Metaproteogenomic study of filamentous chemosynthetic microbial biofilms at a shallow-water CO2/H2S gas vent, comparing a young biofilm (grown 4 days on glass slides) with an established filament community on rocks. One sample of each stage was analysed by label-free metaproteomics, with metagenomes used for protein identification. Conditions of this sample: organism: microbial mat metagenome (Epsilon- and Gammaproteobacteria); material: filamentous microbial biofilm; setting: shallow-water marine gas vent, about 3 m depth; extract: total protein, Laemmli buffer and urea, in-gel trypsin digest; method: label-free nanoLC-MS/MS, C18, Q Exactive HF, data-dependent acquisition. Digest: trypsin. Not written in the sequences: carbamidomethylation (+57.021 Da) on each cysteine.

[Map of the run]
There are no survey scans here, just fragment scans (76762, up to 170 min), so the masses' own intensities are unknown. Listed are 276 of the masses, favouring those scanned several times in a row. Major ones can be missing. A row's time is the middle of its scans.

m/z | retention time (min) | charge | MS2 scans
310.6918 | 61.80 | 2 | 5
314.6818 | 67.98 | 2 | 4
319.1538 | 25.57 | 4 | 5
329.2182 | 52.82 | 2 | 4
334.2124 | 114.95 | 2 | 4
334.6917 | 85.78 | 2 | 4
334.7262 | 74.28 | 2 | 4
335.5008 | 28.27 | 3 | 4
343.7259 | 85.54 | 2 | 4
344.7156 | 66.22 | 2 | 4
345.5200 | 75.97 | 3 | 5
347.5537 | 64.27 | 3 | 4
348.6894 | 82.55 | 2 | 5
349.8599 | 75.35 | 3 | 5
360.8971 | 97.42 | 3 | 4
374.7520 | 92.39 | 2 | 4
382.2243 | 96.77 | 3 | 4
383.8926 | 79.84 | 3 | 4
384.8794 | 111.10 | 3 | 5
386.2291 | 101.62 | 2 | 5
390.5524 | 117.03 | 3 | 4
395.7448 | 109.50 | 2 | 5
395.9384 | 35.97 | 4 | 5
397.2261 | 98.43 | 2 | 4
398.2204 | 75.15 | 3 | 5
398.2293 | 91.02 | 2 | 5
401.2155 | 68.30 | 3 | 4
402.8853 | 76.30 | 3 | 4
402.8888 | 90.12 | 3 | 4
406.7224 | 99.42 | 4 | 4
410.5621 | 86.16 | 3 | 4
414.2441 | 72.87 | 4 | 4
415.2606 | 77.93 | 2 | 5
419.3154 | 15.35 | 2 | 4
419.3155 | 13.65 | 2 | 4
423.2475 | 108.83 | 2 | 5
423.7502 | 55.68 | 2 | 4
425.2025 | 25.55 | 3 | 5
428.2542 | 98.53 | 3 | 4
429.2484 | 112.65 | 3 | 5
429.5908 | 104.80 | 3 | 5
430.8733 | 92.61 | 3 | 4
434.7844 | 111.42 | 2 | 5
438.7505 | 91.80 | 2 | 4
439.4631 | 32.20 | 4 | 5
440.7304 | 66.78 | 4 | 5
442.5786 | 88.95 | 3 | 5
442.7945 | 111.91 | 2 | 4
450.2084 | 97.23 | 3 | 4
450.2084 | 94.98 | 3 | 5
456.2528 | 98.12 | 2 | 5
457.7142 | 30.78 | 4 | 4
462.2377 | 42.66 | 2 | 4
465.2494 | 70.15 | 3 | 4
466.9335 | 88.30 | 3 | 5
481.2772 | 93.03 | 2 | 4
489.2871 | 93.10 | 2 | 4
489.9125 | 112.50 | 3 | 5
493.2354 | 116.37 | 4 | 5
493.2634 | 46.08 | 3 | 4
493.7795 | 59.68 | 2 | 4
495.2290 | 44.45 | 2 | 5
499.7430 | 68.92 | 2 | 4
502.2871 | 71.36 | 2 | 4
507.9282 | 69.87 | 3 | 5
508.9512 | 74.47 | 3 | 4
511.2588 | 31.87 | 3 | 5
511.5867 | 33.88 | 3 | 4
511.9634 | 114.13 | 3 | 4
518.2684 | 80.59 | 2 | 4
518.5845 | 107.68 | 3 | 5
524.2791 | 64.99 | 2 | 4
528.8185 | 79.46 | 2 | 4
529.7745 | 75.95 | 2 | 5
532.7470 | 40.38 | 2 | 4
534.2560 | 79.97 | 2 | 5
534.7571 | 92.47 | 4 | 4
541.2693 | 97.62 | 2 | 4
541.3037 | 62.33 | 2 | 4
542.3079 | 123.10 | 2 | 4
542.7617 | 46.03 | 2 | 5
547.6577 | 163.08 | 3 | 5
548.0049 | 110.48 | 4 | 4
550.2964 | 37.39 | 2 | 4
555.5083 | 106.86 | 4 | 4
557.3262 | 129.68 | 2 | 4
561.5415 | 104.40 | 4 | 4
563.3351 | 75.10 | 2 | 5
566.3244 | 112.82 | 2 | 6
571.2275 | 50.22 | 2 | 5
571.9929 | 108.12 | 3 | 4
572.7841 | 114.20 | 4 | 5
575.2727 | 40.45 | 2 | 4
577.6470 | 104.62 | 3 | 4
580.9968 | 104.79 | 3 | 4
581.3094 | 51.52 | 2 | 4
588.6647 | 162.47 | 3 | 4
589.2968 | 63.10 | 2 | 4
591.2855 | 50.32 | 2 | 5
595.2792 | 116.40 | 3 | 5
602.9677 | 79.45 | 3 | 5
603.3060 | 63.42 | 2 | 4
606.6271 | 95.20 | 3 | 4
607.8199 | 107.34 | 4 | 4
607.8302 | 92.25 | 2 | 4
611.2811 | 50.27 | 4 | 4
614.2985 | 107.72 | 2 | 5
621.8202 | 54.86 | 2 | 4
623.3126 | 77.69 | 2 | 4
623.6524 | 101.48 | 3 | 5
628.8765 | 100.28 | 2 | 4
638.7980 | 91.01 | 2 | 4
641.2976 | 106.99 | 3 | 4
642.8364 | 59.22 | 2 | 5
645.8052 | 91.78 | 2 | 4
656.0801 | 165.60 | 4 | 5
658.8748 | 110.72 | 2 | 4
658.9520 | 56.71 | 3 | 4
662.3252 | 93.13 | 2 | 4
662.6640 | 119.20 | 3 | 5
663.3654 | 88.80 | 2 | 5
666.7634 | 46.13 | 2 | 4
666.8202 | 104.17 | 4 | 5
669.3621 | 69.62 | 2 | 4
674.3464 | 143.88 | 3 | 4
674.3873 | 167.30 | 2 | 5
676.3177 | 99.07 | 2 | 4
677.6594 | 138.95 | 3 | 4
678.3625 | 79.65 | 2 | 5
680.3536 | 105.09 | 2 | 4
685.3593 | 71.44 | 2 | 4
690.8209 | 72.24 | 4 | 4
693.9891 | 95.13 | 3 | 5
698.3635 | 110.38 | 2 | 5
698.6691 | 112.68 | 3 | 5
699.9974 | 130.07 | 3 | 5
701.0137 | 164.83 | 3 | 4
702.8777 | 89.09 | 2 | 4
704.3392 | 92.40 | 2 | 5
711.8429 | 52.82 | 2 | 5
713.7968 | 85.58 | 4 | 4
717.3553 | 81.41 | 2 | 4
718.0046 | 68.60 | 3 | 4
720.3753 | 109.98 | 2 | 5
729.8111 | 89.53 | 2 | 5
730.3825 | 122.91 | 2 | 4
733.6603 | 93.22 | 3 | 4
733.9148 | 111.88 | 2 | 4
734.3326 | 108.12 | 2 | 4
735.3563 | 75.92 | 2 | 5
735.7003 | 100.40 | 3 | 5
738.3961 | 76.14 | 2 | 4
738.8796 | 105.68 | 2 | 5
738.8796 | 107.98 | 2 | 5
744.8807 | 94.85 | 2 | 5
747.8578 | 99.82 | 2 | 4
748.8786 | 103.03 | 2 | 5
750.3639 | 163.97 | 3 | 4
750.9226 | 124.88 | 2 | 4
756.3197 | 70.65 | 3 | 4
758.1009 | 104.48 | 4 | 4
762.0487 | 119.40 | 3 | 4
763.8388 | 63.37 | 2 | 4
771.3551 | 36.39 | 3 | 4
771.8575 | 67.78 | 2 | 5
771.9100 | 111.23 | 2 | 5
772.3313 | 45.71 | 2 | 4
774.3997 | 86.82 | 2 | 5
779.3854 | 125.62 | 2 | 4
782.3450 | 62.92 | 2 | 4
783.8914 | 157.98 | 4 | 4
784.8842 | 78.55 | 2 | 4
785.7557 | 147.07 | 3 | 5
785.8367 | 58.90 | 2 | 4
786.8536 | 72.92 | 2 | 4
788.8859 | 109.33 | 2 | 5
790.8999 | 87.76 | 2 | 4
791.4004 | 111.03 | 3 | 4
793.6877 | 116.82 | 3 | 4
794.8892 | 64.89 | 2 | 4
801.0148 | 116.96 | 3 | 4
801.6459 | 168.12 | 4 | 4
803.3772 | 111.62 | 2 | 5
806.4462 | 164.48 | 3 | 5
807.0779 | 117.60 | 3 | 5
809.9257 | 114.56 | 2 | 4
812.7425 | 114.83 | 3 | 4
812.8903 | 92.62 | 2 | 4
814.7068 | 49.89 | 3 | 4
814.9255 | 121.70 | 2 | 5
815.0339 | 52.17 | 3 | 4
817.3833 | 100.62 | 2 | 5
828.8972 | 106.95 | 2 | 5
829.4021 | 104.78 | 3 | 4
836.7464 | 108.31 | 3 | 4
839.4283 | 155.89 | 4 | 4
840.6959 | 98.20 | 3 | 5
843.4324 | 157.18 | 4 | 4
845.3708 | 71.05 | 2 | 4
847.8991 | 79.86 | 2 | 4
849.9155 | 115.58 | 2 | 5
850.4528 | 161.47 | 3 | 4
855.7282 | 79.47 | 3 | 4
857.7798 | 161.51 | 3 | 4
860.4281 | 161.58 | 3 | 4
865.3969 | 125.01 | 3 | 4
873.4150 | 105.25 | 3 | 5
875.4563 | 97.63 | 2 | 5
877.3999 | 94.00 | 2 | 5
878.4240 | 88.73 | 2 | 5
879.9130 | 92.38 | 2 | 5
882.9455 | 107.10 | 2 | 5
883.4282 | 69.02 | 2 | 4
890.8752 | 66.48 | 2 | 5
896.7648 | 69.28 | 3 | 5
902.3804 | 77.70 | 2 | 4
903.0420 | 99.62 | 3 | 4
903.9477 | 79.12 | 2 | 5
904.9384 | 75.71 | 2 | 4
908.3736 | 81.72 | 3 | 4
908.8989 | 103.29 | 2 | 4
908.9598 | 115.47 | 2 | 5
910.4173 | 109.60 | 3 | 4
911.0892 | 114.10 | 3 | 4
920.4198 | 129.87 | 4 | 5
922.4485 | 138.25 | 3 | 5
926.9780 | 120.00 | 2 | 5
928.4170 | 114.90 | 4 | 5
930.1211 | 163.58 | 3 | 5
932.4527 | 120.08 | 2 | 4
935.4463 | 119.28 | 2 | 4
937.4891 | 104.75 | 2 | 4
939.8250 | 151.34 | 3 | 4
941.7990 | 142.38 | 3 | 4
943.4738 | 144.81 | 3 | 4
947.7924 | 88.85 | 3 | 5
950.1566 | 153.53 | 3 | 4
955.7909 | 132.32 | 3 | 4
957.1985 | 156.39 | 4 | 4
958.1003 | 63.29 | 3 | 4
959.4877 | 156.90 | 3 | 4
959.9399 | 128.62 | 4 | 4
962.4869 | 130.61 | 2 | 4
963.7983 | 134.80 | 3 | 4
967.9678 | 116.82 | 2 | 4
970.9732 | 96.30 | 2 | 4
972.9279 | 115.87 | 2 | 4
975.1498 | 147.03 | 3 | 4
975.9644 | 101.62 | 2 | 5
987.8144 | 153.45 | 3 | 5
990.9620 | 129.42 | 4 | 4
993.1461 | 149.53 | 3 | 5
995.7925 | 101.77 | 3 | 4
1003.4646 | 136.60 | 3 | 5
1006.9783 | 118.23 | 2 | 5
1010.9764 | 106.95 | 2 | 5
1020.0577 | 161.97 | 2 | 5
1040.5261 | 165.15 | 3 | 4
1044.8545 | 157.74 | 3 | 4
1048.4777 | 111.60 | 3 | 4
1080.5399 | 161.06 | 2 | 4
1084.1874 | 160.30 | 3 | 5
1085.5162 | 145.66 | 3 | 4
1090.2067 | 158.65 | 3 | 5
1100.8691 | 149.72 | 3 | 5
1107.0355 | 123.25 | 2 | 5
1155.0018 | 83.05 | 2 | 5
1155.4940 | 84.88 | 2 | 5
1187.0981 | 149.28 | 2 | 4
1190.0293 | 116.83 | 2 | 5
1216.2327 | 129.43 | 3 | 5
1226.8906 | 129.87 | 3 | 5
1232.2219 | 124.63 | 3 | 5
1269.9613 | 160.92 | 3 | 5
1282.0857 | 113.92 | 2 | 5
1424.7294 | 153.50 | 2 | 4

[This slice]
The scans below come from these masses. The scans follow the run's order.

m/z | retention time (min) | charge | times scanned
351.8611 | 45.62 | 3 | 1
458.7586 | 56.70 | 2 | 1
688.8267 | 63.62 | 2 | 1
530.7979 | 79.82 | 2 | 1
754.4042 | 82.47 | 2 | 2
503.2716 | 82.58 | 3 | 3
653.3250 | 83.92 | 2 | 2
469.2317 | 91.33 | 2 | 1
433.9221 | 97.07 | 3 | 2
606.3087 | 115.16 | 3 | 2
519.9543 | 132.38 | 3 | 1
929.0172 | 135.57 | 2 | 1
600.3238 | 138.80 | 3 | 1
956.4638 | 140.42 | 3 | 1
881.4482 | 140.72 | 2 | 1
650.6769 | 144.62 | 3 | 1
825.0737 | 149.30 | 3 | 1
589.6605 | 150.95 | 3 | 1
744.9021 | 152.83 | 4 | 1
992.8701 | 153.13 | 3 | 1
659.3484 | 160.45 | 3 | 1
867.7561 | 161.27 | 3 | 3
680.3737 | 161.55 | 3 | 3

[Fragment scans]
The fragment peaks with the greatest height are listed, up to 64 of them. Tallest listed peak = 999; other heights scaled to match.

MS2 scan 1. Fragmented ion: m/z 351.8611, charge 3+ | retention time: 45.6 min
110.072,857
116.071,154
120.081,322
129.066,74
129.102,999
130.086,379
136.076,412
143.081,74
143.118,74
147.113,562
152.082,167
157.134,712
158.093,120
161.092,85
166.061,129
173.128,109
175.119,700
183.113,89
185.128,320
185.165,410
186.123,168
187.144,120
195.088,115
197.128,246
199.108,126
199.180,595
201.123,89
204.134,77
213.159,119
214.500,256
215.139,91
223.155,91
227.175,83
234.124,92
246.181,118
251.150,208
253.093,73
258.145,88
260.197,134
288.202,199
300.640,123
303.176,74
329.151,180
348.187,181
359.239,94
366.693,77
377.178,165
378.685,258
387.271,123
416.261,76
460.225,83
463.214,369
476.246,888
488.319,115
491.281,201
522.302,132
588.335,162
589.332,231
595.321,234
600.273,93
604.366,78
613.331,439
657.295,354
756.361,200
Candidate: IAIVGHN[Deamidated]GSGK - 99%
Matched peaks: {"y1": 147.113, "y2": 204.134, "y4": 348.187, "y5": 463.214, "y6": 600.273, "y6++": 300.640, "y7": 657.295, "y7++": 329.151, "y8": 756.361, "y8++": 378.685, "b2": 185.128, "y1-H2O": 129.102, "y1-NH3": 130.086, "y2-H2O": 186.123, "a2": 157.134, "imm(H)": 110.072}

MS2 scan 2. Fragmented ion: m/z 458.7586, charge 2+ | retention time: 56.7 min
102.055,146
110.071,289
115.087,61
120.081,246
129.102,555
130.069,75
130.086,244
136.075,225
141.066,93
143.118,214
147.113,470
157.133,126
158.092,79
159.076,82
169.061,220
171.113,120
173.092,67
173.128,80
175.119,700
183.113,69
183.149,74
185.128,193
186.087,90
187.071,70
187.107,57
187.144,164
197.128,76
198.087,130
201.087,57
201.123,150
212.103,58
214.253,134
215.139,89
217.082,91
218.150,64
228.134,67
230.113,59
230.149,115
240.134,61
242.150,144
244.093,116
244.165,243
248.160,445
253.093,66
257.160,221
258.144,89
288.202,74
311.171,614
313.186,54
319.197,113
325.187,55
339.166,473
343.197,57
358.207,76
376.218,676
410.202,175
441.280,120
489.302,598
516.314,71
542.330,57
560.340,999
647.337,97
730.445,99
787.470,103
Candidate: EGGLALGATK - 99%
Matched peaks: {"y1": 147.113, "y2": 248.160, "y3": 319.197, "y4": 376.218, "y5": 489.302, "y6": 560.340, "y8": 730.445, "y9": 787.470, "b2": 187.071, "b3": 244.093, "y1-H2O": 129.102, "y1-NH3": 130.086, "y2-H2O": 230.149, "y4-H2O": 358.207, "y6-H2O": 542.330, "b2-H2O": 169.061, "b4-H2O": 339.166, "b5-H2O": 410.202, "a1": 102.055, "a2": 159.076, "internal-GL-CO": 143.118, "internal-LA-CO": 157.133, "internal-GL": 171.113, "internal-AT": 173.092, "internal-LA": 185.128, "internal-GAT-H2O": 212.103, "internal-GGL": 228.134, "internal-GAT": 230.113, "internal-GLA": 242.150, "internal-ALGA": 313.186, "internal-LGAT": 343.197}

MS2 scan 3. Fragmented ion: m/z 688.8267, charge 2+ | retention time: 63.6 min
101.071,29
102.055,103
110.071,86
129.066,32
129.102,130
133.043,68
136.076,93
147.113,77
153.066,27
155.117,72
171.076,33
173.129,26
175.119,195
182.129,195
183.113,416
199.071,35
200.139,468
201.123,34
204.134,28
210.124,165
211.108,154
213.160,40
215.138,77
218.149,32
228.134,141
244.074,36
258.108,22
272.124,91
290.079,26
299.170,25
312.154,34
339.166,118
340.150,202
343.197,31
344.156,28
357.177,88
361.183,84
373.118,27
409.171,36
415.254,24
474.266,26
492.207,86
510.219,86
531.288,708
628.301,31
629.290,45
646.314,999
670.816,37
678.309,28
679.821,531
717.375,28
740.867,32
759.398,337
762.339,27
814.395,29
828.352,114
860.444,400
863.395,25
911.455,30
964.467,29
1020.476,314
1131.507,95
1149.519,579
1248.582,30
Candidate: QVECTIN[Deamidated]GLGER - 99%
Matched peaks: {"y1": 175.119, "y3": 361.183, "y4": 474.266, "y5": 531.288, "y6": 646.314, "y7": 759.398, "y8": 860.444, "y9": 1020.476, "y10": 1149.519, "y11": 1248.582, "b2": 228.134, "b3": 357.177, "y3-NH3": 344.156, "y6-H2O": 628.301, "y6-NH3": 629.290, "y10-H2O": 1131.507, "b2-H2O": 210.124, "b2-NH3": 211.108, "b3-H2O": 339.166, "b3-NH3": 340.150, "b7-H2O": 828.352, "a1": 101.071, "a2": 200.139, "precursor-H2O++": 679.821, "internal-TI": 215.138, "internal-EC": 290.079, "imm(E)": 102.055, "imm(C(cam))": 133.043}

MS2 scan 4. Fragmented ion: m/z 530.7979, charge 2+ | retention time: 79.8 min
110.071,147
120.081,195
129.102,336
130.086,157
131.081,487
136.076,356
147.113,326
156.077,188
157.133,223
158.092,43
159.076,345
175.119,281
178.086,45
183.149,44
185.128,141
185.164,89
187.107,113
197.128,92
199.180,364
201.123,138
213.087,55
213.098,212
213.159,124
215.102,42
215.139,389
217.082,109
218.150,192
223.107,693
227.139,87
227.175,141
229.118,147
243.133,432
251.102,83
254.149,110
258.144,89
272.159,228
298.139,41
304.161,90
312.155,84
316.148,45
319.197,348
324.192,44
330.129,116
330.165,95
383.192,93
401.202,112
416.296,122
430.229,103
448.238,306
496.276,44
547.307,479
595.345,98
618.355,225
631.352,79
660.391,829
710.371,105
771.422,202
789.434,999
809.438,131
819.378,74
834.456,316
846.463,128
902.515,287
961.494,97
Candidate: SALEIVETAK - 99%
Matched peaks: {"y1": 147.113, "y2": 218.150, "y3": 319.197, "y4": 448.238, "y5": 547.307, "y6": 660.391, "y7": 789.434, "y8": 902.515, "b2": 159.076, "b3": 272.159, "b4": 401.202, "y1-H2O": 129.102, "y1-NH3": 130.086, "y2-NH3": 201.123, "y4-H2O": 430.229, "y7-H2O": 771.422, "b3-H2O": 254.149, "b4-H2O": 383.192, "b5-H2O": 496.276, "b6-H2O": 595.345, "a2": 131.081, "internal-AL-CO": 157.133, "internal-AL": 185.128, "internal-IV-CO": 185.164, "internal-IV": 213.159, "internal-LE-CO": 215.139, "internal-VE": 229.118, "internal-LE": 243.133, "internal-VET-H2O": 312.155, "internal-VET": 330.165}

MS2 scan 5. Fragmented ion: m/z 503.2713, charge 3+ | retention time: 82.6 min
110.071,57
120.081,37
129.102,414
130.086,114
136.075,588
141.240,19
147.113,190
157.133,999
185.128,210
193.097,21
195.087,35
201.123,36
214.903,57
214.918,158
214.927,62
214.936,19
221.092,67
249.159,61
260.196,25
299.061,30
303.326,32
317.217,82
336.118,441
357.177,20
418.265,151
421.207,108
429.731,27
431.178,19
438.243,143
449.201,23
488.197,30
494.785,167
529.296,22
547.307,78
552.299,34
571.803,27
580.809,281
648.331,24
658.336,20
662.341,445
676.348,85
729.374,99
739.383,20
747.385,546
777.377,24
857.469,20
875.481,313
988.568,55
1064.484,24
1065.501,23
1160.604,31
Candidate: ALYGEIKAEESGIK - 90%
Matched peaks: {"y1": 147.113, "y2": 260.196, "y3": 317.217, "y10++": 552.299, "y11": 1160.604, "y11++": 580.809, "b2": 185.128, "y1-H2O": 129.102, "y1-NH3": 130.086, "y11-H2O++": 571.803, "a2": 157.133, "internal-YG-CO": 193.097, "internal-YG": 221.092, "imm(Y)": 136.075}

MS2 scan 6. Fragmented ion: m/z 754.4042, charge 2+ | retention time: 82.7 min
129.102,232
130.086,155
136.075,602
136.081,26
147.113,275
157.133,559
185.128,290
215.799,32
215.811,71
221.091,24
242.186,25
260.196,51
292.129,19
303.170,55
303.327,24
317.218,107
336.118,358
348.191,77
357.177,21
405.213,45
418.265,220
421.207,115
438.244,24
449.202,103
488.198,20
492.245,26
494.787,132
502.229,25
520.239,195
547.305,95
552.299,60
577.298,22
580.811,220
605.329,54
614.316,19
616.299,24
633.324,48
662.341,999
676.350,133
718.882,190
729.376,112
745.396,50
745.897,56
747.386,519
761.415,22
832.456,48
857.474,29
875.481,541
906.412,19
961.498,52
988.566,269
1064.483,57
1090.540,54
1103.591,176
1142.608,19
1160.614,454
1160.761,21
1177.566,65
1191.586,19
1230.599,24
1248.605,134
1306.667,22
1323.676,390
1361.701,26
Same neutral mass as scan 5, at another charge and at about the same time. Shared peaks include that scan's b2, y1, y2, y3, y10++, y11 and y11++.
Candidate: ALYGEIKAEESGIK - 95%
Matched peaks: {"y1": 147.113, "y2": 260.196, "y3": 317.218, "y10": 1103.591, "y10++": 552.299, "y11": 1160.614, "y11++": 580.811, "y12": 1323.676, "y13++": 718.882, "b2": 185.128, "b3": 348.191, "b4": 405.213, "b11": 1191.586, "b12": 1248.605, "b13": 1361.701, "y1-H2O": 129.102, "y1-NH3": 130.086, "y2-H2O": 242.186, "y11-H2O": 1142.608, "b12-H2O": 1230.599, "b12-NH3++": 616.299, "a2": 157.133, "precursor-H2O++": 745.396, "internal-YG": 221.091, "imm(Y)": 136.075, "precursor-H2O++ isotope": 745.897}

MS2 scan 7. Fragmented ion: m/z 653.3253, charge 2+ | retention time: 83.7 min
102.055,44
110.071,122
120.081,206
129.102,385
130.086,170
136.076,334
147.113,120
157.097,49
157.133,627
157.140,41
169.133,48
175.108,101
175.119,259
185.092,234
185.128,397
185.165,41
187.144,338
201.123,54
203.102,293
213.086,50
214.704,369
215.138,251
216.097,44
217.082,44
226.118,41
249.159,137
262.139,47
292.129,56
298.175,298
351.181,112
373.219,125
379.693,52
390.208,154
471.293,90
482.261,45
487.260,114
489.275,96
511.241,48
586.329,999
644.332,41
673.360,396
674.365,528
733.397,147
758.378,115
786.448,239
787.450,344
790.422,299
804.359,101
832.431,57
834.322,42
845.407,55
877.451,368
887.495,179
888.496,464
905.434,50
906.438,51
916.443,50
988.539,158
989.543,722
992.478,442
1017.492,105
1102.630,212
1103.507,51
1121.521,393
Candidate: ALEDSGFPVGGTR - 99%
Matched peaks: {"y1": 175.119, "y4": 390.208, "y5": 489.275, "y6": 586.329, "y7": 733.397, "y8": 790.422, "y9": 877.451, "y10": 992.478, "y11": 1121.521, "b2": 185.128, "b9": 916.443, "y11-H2O": 1103.507, "a2": 157.133, "internal-GGT": 216.097, "internal-SGF": 292.129, "imm(E)": 102.055, "imm(F)": 120.081}

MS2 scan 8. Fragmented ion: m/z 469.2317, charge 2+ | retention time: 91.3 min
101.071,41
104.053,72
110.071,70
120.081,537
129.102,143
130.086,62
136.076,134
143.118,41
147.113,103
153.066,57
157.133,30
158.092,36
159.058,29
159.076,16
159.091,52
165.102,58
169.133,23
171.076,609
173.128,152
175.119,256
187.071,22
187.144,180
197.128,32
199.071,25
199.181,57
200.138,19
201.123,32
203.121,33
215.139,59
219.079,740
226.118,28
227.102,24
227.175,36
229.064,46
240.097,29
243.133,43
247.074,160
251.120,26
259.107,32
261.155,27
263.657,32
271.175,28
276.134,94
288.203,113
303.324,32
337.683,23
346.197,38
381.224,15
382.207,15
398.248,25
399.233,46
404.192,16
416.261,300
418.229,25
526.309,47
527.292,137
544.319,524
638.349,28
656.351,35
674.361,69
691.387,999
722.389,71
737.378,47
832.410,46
Candidate: DMFQQLR - 99%
Matched peaks: {"y1": 175.119, "y2": 288.203, "y3": 416.261, "y4": 544.319, "y5": 691.387, "y5++": 346.197, "b2": 247.074, "y1-NH3": 158.092, "y2-NH3": 271.175, "y3-H2O": 398.248, "y3-NH3": 399.233, "y4-H2O": 526.309, "y4-NH3": 527.292, "y5-NH3": 674.361, "y5-NH3++": 337.683, "b2-H2O": 229.064, "a2": 219.079, "internal-FQ": 276.134, "internal-FQQ": 404.192, "imm(Q)": 101.071, "imm(M)": 104.053, "imm(F)": 120.081}

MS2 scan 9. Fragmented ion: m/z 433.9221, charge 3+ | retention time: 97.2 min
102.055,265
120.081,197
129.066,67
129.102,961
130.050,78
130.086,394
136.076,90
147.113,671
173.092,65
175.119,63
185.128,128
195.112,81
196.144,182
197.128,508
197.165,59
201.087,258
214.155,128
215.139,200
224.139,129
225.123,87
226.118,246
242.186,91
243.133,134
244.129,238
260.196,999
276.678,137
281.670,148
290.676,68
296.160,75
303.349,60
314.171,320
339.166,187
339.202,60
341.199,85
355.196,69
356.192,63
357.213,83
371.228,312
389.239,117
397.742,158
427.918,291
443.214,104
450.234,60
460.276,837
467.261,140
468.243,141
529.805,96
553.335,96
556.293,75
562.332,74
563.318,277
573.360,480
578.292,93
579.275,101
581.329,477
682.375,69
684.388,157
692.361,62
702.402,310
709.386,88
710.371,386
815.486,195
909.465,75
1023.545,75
Candidate: unassigned

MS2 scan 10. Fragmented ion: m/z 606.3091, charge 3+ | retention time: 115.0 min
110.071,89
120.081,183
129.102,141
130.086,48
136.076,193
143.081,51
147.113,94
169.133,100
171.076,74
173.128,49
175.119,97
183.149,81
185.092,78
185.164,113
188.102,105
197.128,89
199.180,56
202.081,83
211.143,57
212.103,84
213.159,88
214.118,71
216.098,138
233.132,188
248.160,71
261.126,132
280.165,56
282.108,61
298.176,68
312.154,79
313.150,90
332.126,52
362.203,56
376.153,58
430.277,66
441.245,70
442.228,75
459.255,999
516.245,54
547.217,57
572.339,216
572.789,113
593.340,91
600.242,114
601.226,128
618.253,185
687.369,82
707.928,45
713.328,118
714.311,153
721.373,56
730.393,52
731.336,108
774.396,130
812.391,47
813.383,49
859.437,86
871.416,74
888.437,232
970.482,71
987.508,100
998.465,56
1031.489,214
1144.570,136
Candidate: MLDPTIVGEEHYAIAR selected as M+2 - 85% or something else - 15%
Matched peaks: {"y1": 175.119, "y4": 430.277, "y5": 593.340, "y6": 730.393, "y7": 859.437, "y10": 1144.570, "y10++": 572.789, "y8-H2O": 970.482, "imm(H)": 110.071, "imm(Y)": 136.076}

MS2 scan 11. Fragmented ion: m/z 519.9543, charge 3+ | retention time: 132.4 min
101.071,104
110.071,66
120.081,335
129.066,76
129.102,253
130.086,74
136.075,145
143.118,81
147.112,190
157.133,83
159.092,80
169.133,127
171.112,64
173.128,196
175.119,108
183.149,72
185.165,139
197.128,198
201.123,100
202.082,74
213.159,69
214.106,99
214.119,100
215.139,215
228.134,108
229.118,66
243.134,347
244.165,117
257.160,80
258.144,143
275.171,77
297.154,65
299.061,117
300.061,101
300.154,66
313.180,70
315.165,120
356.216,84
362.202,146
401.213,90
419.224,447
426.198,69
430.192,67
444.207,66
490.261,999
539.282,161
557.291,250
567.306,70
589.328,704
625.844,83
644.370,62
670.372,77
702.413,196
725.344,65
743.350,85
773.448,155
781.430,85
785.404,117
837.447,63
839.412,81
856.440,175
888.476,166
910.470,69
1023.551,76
Candidate: IDITNIDALVAGSQK - 99%
Matched peaks: {"y1": 147.112, "y2": 275.171, "y3": 362.202, "y4": 419.224, "y5": 490.261, "y6": 589.328, "y7": 702.413, "y8": 773.448, "y9": 888.476, "b2": 229.118, "b5": 557.291, "b6": 670.372, "b7": 785.404, "b8": 856.440, "y1-H2O": 129.102, "y1-NH3": 130.086, "y2-H2O": 257.160, "y2-NH3": 258.144, "y4-H2O": 401.213, "b5-H2O": 539.282, "b8-NH3": 839.412, "a2": 201.123, "internal-AG": 129.066, "internal-VA-CO": 143.118, "internal-VA": 171.112, "internal-LV-CO": 185.165, "internal-IT-H2O": 197.128, "internal-LV": 213.159, "internal-IT": 215.139, "internal-NI": 228.134, "internal-IDA": 300.154, "internal-VAGS": 315.165, "internal-DITN": 444.207, "imm(Q)": 101.071}

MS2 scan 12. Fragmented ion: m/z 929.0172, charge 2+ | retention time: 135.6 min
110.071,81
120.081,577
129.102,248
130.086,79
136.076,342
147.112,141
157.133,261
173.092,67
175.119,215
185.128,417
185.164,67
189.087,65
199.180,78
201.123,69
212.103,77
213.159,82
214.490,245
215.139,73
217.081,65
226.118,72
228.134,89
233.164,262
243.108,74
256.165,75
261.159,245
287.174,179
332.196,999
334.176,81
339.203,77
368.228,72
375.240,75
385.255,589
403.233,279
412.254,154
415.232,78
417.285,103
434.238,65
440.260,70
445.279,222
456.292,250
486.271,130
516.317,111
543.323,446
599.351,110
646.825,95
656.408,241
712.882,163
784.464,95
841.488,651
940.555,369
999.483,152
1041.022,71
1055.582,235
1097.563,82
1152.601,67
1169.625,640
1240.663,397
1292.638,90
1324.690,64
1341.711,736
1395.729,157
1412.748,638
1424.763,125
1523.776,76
Candidate: AIFIATANDVGQISAPLR - 99%
Matched peaks: {"y1": 175.119, "y3": 385.255, "y4": 456.292, "y5": 543.323, "y6": 656.408, "y7": 784.464, "y8": 841.488, "y9": 940.555, "y10": 1055.582, "y11": 1169.625, "y12": 1240.663, "y13": 1341.711, "y14": 1412.748, "b2": 185.128, "b3": 332.196, "b4": 445.279, "b5": 516.317, "y3-NH3": 368.228, "y11-NH3": 1152.601, "y13-NH3": 1324.690, "y14-NH3": 1395.729, "b6-H2O": 599.351, "a2": 157.133, "a4": 417.285, "internal-AT": 173.092, "internal-IS": 201.123, "internal-IF-CO": 233.164, "internal-IF": 261.159, "imm(F)": 120.081}

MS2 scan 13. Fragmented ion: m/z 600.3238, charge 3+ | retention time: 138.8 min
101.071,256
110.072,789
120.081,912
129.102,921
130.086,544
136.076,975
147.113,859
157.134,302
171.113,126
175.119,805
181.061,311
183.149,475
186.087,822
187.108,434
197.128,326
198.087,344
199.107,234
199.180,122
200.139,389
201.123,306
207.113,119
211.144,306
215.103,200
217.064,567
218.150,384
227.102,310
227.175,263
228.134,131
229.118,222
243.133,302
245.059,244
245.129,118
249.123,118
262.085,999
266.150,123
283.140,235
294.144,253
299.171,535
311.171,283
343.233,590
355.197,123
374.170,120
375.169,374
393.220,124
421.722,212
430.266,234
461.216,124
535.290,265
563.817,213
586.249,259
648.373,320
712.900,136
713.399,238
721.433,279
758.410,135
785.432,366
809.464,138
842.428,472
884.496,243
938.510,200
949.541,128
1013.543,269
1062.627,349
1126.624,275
Candidate: M[Oxidation]NIGQILEVHLGM[Oxidation]IAK - 99%
Matched peaks: {"y1": 147.113, "y2": 218.150, "y5": 535.290, "y6": 648.373, "y7": 785.432, "y7++": 393.220, "y8": 884.496, "y9": 1013.543, "y10": 1126.624, "y10++": 563.817, "y13++": 712.900, "b2": 262.085, "b3": 375.169, "y1-H2O": 129.102, "y1-NH3": 130.086, "y2-H2O": 200.139, "y2-NH3": 201.123, "y7-CH4SO": 721.433, "y9-CH4SO": 949.541, "y10-CH4SO": 1062.627, "b2-CH4SO": 198.087, "b2-NH3": 245.059, "b3-CH4SO": 311.171, "internal-IGQ": 299.171, "imm(Q)": 101.071, "imm(H)": 110.072}

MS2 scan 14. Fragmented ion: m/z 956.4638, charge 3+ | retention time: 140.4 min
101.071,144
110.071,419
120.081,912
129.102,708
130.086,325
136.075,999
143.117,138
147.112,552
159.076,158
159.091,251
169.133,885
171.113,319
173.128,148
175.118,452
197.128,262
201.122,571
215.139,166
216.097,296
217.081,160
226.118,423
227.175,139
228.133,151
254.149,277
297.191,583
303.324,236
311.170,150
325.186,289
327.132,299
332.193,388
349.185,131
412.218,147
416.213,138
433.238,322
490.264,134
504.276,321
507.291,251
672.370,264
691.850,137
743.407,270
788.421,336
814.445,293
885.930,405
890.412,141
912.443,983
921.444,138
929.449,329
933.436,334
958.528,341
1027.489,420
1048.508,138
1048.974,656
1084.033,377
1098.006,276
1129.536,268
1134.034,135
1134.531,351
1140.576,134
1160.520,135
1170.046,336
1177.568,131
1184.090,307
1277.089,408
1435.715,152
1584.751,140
Candidate: AGPVSLFAAYSDVSDEGSHGISNVATGQK selected as M+3 - 90%
Matched peaks: {"y1": 147.112, "y3": 332.193, "y4": 433.238, "y5": 504.276, "b3": 226.118, "b4": 325.186, "b5": 412.218, "b7": 672.370, "b8": 743.407, "b9": 814.445, "y1-H2O": 129.102, "y1-NH3": 130.086, "y4-NH3": 416.213, "b6-H2O": 507.291, "a2": 101.071, "a4": 297.191, "internal-GPV": 254.149, "imm(H)": 110.071, "imm(F)": 120.081, "imm(Y)": 136.075}

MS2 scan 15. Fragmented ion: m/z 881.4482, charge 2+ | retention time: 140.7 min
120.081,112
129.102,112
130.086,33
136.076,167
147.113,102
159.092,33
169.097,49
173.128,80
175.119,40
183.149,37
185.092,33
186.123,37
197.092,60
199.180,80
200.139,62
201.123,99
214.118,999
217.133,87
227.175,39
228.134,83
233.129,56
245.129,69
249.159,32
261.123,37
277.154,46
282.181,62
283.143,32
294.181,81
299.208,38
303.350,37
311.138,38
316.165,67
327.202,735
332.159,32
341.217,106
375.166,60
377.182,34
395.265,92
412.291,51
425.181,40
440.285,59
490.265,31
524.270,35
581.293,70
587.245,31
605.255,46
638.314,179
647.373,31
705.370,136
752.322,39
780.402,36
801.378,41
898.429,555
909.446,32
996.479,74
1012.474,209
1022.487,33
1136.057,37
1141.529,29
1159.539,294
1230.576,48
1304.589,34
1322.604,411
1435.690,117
Candidate: VNLIYFNPYGGTEFK - 99%
Matched peaks: {"y1": 147.113, "y2": 294.181, "y4": 524.270, "y5": 581.293, "y6": 638.314, "y7": 801.378, "y8": 898.429, "y9": 1012.474, "y10": 1159.539, "y11": 1322.604, "y12": 1435.690, "b2": 214.118, "b3": 327.202, "b4": 440.285, "y1-H2O": 129.102, "y1-NH3": 130.086, "y2-NH3": 277.154, "y10-H2O": 1141.529, "y11-H2O": 1304.589, "b2-NH3": 197.092, "a2": 186.123, "a3": 299.208, "a4": 412.291, "internal-LI-CO": 199.180, "internal-NL-CO": 200.139, "internal-LI": 227.175, "internal-NL": 228.134, "internal-PY-CO": 233.129, "internal-PY": 261.123, "internal-YF-CO": 283.143, "internal-YF": 311.138, "internal-NLI": 341.217, "internal-NPY": 375.166, "internal-YFN": 425.181, "internal-PYGGTE": 605.255, "imm(F)": 120.081, "imm(Y)": 136.076}

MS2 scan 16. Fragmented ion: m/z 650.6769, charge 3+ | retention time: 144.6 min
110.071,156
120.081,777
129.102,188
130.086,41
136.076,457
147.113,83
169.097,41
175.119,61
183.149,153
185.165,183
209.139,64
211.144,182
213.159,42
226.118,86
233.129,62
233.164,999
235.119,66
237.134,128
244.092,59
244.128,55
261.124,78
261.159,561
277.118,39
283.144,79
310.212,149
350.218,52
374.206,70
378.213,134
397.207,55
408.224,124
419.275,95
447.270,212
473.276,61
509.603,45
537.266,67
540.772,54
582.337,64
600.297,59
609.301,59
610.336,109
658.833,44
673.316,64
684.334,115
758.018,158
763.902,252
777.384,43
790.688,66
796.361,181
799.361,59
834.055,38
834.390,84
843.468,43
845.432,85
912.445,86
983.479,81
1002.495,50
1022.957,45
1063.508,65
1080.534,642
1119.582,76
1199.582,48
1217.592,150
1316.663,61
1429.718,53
Candidate: LFYPIVHPALDFEFNK - 99%
Matched peaks: {"y1": 147.113, "y3": 408.224, "y4": 537.266, "y5": 684.334, "y6": 799.361, "y7": 912.445, "y8": 983.479, "y9": 1080.534, "y9++": 540.772, "y10": 1217.592, "y10++": 609.301, "y11": 1316.663, "y11++": 658.833, "y13++": 763.902, "y13+++": 509.603, "b2": 261.159, "b14++": 845.432, "y1-H2O": 129.102, "y1-NH3": 130.086, "y2-NH3": 244.128, "y9-NH3": 1063.508, "y10-H2O": 1199.582, "y10-H2O++": 600.297, "a2": 233.164, "internal-PA": 169.097, "internal-PI-CO": 183.149, "internal-IV-CO": 185.165, "internal-VH-CO": 209.139, "internal-PI": 211.144, "internal-IV": 213.159, "internal-YP-CO": 233.129, "internal-HP": 235.119, "internal-VH": 237.134, "internal-YP": 261.124, "internal-FE": 277.118, "internal-PIV": 310.212, "internal-IVH": 350.218, "internal-YPI": 374.206, "internal-PALD": 397.207, "internal-PIVH": 447.270, "internal-YPIV": 473.276, "internal-PALDFE": 673.316, "imm(H)": 110.071, "imm(F)": 120.081, "imm(Y)": 136.076}

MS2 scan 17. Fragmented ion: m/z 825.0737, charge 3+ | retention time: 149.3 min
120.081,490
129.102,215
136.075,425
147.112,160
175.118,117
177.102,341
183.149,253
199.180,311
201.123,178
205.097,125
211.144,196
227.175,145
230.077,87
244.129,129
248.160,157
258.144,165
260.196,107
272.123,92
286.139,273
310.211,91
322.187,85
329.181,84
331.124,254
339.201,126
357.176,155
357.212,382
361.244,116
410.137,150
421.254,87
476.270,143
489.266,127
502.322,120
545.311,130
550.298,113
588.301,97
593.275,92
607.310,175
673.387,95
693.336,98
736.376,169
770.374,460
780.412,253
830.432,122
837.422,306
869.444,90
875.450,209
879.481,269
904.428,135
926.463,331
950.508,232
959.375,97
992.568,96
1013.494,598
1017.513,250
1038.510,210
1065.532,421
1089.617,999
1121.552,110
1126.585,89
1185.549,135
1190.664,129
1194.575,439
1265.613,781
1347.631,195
Candidate: GFSTLNHFITNDLSGVYMDITK - 99%
Matched peaks: {"y1": 147.112, "y2": 248.160, "y3": 361.244, "y4": 476.270, "y5": 607.310, "y6": 770.374, "y7": 869.444, "y8": 926.463, "y9": 1013.494, "y10": 1126.585, "b2": 205.097, "b8": 904.428, "b9": 1017.513, "b12": 1347.631, "y1-H2O": 129.102, "a2": 177.102, "internal-SGV": 244.129, "internal-LSG": 258.144, "internal-TLN": 329.181, "internal-TND": 331.124, "internal-LSGV": 357.212, "internal-YMD": 410.137, "imm(F)": 120.081, "imm(Y)": 136.075}
Probable second peptide in the scan: LLDKEFEYM[Oxidation]VTPLVYDLELK [z=3] - b2 227.175, y2 260.196, y4 502.322, y6 780.412, b7 875.450, y7 879.481, y8 992.568, b8 1038.510, y9 1089.617, b9 1185.549, y10 1190.664

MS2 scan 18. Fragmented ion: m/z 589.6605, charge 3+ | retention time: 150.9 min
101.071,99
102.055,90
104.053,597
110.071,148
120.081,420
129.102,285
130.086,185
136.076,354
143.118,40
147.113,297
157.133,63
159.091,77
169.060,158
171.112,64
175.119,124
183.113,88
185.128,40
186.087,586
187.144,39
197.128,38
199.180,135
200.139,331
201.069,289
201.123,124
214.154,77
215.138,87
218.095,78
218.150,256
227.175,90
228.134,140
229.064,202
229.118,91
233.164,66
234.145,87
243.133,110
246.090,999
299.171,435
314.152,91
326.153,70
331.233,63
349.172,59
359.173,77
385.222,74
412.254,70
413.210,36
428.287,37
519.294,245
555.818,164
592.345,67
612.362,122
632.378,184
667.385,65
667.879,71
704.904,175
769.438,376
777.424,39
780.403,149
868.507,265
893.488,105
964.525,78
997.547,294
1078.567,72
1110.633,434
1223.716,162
Candidate: MNIGQILEVHLGMIAK - 99%
Matched peaks: {"y1": 147.113, "y2": 218.150, "y3": 331.233, "y5": 519.294, "y6": 632.378, "y7": 769.438, "y7++": 385.222, "y8": 868.507, "y9": 997.547, "y10": 1110.633, "y10++": 555.818, "y11": 1223.716, "y11++": 612.362, "y13++": 704.904, "b2": 246.090, "b3": 359.173, "y1-H2O": 129.102, "y1-NH3": 130.086, "y2-H2O": 200.139, "y2-NH3": 201.123, "y12-H2O++": 667.385, "y12-NH3++": 667.879, "b2-NH3": 229.064, "a2": 218.095, "internal-IG-CO": 143.118, "internal-IA-CO": 157.133, "internal-IG": 171.112, "internal-IA": 185.128, "internal-GQ": 186.087, "internal-IL-CO": 199.180, "internal-LE-CO": 215.138, "internal-IL": 227.175, "internal-NI": 228.134, "internal-EV": 229.118, "internal-LE": 243.133, "internal-IGQ": 299.171, "internal-IGQI": 412.254, "imm(Q)": 101.071, "imm(E)": 102.055, "imm(M)": 104.053, "imm(H)": 110.071}

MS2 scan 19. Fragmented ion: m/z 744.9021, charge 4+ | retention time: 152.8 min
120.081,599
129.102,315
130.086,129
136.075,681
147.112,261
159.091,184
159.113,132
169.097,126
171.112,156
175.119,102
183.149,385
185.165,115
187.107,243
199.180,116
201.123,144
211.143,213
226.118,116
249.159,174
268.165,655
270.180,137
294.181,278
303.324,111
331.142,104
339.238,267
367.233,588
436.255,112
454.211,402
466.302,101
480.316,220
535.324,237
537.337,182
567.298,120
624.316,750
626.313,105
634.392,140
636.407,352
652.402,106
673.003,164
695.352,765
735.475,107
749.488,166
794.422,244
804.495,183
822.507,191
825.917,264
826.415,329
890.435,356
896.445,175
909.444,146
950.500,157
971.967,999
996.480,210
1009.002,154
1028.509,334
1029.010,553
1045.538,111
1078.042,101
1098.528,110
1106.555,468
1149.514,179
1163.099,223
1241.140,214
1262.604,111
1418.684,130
Candidate: no peptide assigned

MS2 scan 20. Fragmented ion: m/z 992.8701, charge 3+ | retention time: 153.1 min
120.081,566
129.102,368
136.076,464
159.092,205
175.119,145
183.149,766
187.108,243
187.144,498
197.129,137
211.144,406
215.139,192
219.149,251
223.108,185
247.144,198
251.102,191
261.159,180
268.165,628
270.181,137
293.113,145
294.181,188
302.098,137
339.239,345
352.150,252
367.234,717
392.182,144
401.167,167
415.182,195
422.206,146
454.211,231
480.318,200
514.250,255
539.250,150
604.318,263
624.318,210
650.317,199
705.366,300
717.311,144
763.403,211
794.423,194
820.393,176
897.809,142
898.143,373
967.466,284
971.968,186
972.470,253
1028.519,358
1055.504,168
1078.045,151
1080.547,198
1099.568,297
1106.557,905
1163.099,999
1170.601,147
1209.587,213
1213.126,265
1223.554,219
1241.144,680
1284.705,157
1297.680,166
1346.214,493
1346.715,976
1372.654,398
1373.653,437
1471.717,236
Candidate: unassigned

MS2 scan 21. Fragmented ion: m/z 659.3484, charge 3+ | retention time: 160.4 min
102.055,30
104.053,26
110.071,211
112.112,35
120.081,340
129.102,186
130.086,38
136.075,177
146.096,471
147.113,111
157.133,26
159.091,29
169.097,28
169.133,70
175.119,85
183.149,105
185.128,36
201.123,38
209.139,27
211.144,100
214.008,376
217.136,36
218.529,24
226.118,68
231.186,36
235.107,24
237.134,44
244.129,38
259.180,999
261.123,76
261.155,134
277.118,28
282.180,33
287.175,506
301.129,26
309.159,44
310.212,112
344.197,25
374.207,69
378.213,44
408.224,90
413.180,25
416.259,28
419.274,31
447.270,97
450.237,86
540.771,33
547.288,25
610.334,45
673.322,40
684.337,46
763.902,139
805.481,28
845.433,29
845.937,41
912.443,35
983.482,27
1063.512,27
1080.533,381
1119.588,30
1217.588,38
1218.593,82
Against scan 16, the neutral mass is about 26.01 Da heavier. The peaks in common include scan 16's y3, y5, y7, y8, y9, y9++, y10 and y13++. Moved by the same mass: scan 16's b2 to 287.175.
Candidate: [Delta:H(2)C(2)]-LFYPIVHPALDFEFNK - 90%
Matched peaks: {"y1": 147.113, "y2": 261.155, "y3": 408.224, "y5": 684.337, "y7": 912.443, "y8": 983.482, "y9": 1080.533, "y9++": 540.771, "y10": 1217.588, "y13++": 763.902, "y14++": 845.433, "b2": 287.175, "b3": 450.237, "b4": 547.288, "y1-H2O": 129.102, "y1-NH3": 130.086, "y2-NH3": 244.129, "y9-NH3": 1063.512, "a1": 112.112, "a2": 259.180, "internal-AL-CO": 157.133, "internal-PA": 169.097, "internal-PI-CO": 183.149, "internal-AL": 185.128, "internal-VH-CO": 209.139, "internal-PI": 211.144, "internal-VH": 237.134, "internal-YP": 261.123, "internal-FE": 277.118, "internal-PAL": 282.180, "internal-PIV": 310.212, "internal-YPI": 374.207, "internal-PIVH": 447.270, "internal-PALDFE": 673.322, "imm(E)": 102.055, "imm(H)": 110.071, "imm(F)": 120.081, "imm(Y)": 136.075, "y14++ isotope": 845.937}

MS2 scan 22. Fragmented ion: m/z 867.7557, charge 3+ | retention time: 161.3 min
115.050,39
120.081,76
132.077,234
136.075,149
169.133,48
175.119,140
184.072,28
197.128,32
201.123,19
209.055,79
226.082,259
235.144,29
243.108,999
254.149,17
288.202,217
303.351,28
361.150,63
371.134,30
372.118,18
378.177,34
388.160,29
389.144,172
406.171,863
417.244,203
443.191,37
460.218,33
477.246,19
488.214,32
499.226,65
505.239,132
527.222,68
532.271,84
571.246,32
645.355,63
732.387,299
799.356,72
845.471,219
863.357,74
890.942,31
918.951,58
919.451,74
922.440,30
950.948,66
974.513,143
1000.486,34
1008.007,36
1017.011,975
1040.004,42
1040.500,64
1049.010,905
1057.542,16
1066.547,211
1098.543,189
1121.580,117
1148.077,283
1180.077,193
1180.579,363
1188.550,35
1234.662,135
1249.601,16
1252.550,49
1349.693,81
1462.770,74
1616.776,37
Candidate: NKYVPVGPMDIDLFELSLDEIR with a calcium ion in place of two protons (+37.947 Da) (unlocalised) - 90%
Matched peaks: {"y1": 175.119, "y2": 288.202, "y3": 417.244, "y4": 532.271, "y5": 645.355, "y6": 732.387, "y7": 845.471, "y8": 974.513, "y9": 1121.580, "y10": 1234.662, "y11": 1349.693, "y12": 1462.770, "internal-PVG": 254.149, "imm(F)": 120.081, "imm(Y)": 136.075}

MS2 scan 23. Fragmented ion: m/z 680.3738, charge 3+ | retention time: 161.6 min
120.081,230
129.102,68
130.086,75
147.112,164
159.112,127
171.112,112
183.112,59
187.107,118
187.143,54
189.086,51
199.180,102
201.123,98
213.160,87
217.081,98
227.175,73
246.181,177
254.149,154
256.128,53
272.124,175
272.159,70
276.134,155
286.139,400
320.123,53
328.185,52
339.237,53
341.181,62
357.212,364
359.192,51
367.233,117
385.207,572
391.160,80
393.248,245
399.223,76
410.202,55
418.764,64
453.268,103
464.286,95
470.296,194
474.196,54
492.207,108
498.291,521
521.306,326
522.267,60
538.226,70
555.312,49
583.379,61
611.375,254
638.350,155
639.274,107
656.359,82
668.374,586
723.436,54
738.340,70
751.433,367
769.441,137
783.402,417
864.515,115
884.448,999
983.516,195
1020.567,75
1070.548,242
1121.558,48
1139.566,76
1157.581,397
Candidate: none found

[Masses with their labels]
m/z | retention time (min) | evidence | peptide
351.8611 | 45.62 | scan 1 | IAIVGHN[Deamidated]GSGK
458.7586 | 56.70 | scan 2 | EGGLALGATK
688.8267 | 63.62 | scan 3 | QVECTIN[Deamidated]GLGER
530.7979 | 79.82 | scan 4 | SALEIVETAK
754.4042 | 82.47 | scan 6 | ALYGEIKAEESGIK
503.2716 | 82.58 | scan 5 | ALYGEIKAEESGIK
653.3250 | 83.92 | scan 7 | ALEDSGFPVGGTR
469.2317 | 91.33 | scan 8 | DMFQQLR
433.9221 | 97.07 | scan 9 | not assigned
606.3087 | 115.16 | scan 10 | MLDPTIVGEEHYAIAR selected as M+2
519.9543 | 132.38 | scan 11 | IDITNIDALVAGSQK
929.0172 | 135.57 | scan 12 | AIFIATANDVGQISAPLR
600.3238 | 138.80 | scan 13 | M[Oxidation]NIGQILEVHLGM[Oxidation]IAK
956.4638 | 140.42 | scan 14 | AGPVSLFAAYSDVSDEGSHGISNVATGQK selected as M+3
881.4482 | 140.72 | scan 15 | VNLIYFNPYGGTEFK
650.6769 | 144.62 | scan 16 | LFYPIVHPALDFEFNK
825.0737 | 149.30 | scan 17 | GFSTLNHFITNDLSGVYMDITK
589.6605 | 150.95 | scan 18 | MNIGQILEVHLGMIAK
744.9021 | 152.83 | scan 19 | not assigned
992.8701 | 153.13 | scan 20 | not assigned
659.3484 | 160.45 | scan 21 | [Delta:H(2)C(2)]-LFYPIVHPALDFEFNK
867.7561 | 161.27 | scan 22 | NKYVPVGPMDIDLFELSLDEIR with a calcium ion in place of two protons (+37.947 Da); the site is not settled
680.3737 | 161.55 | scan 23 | not assigned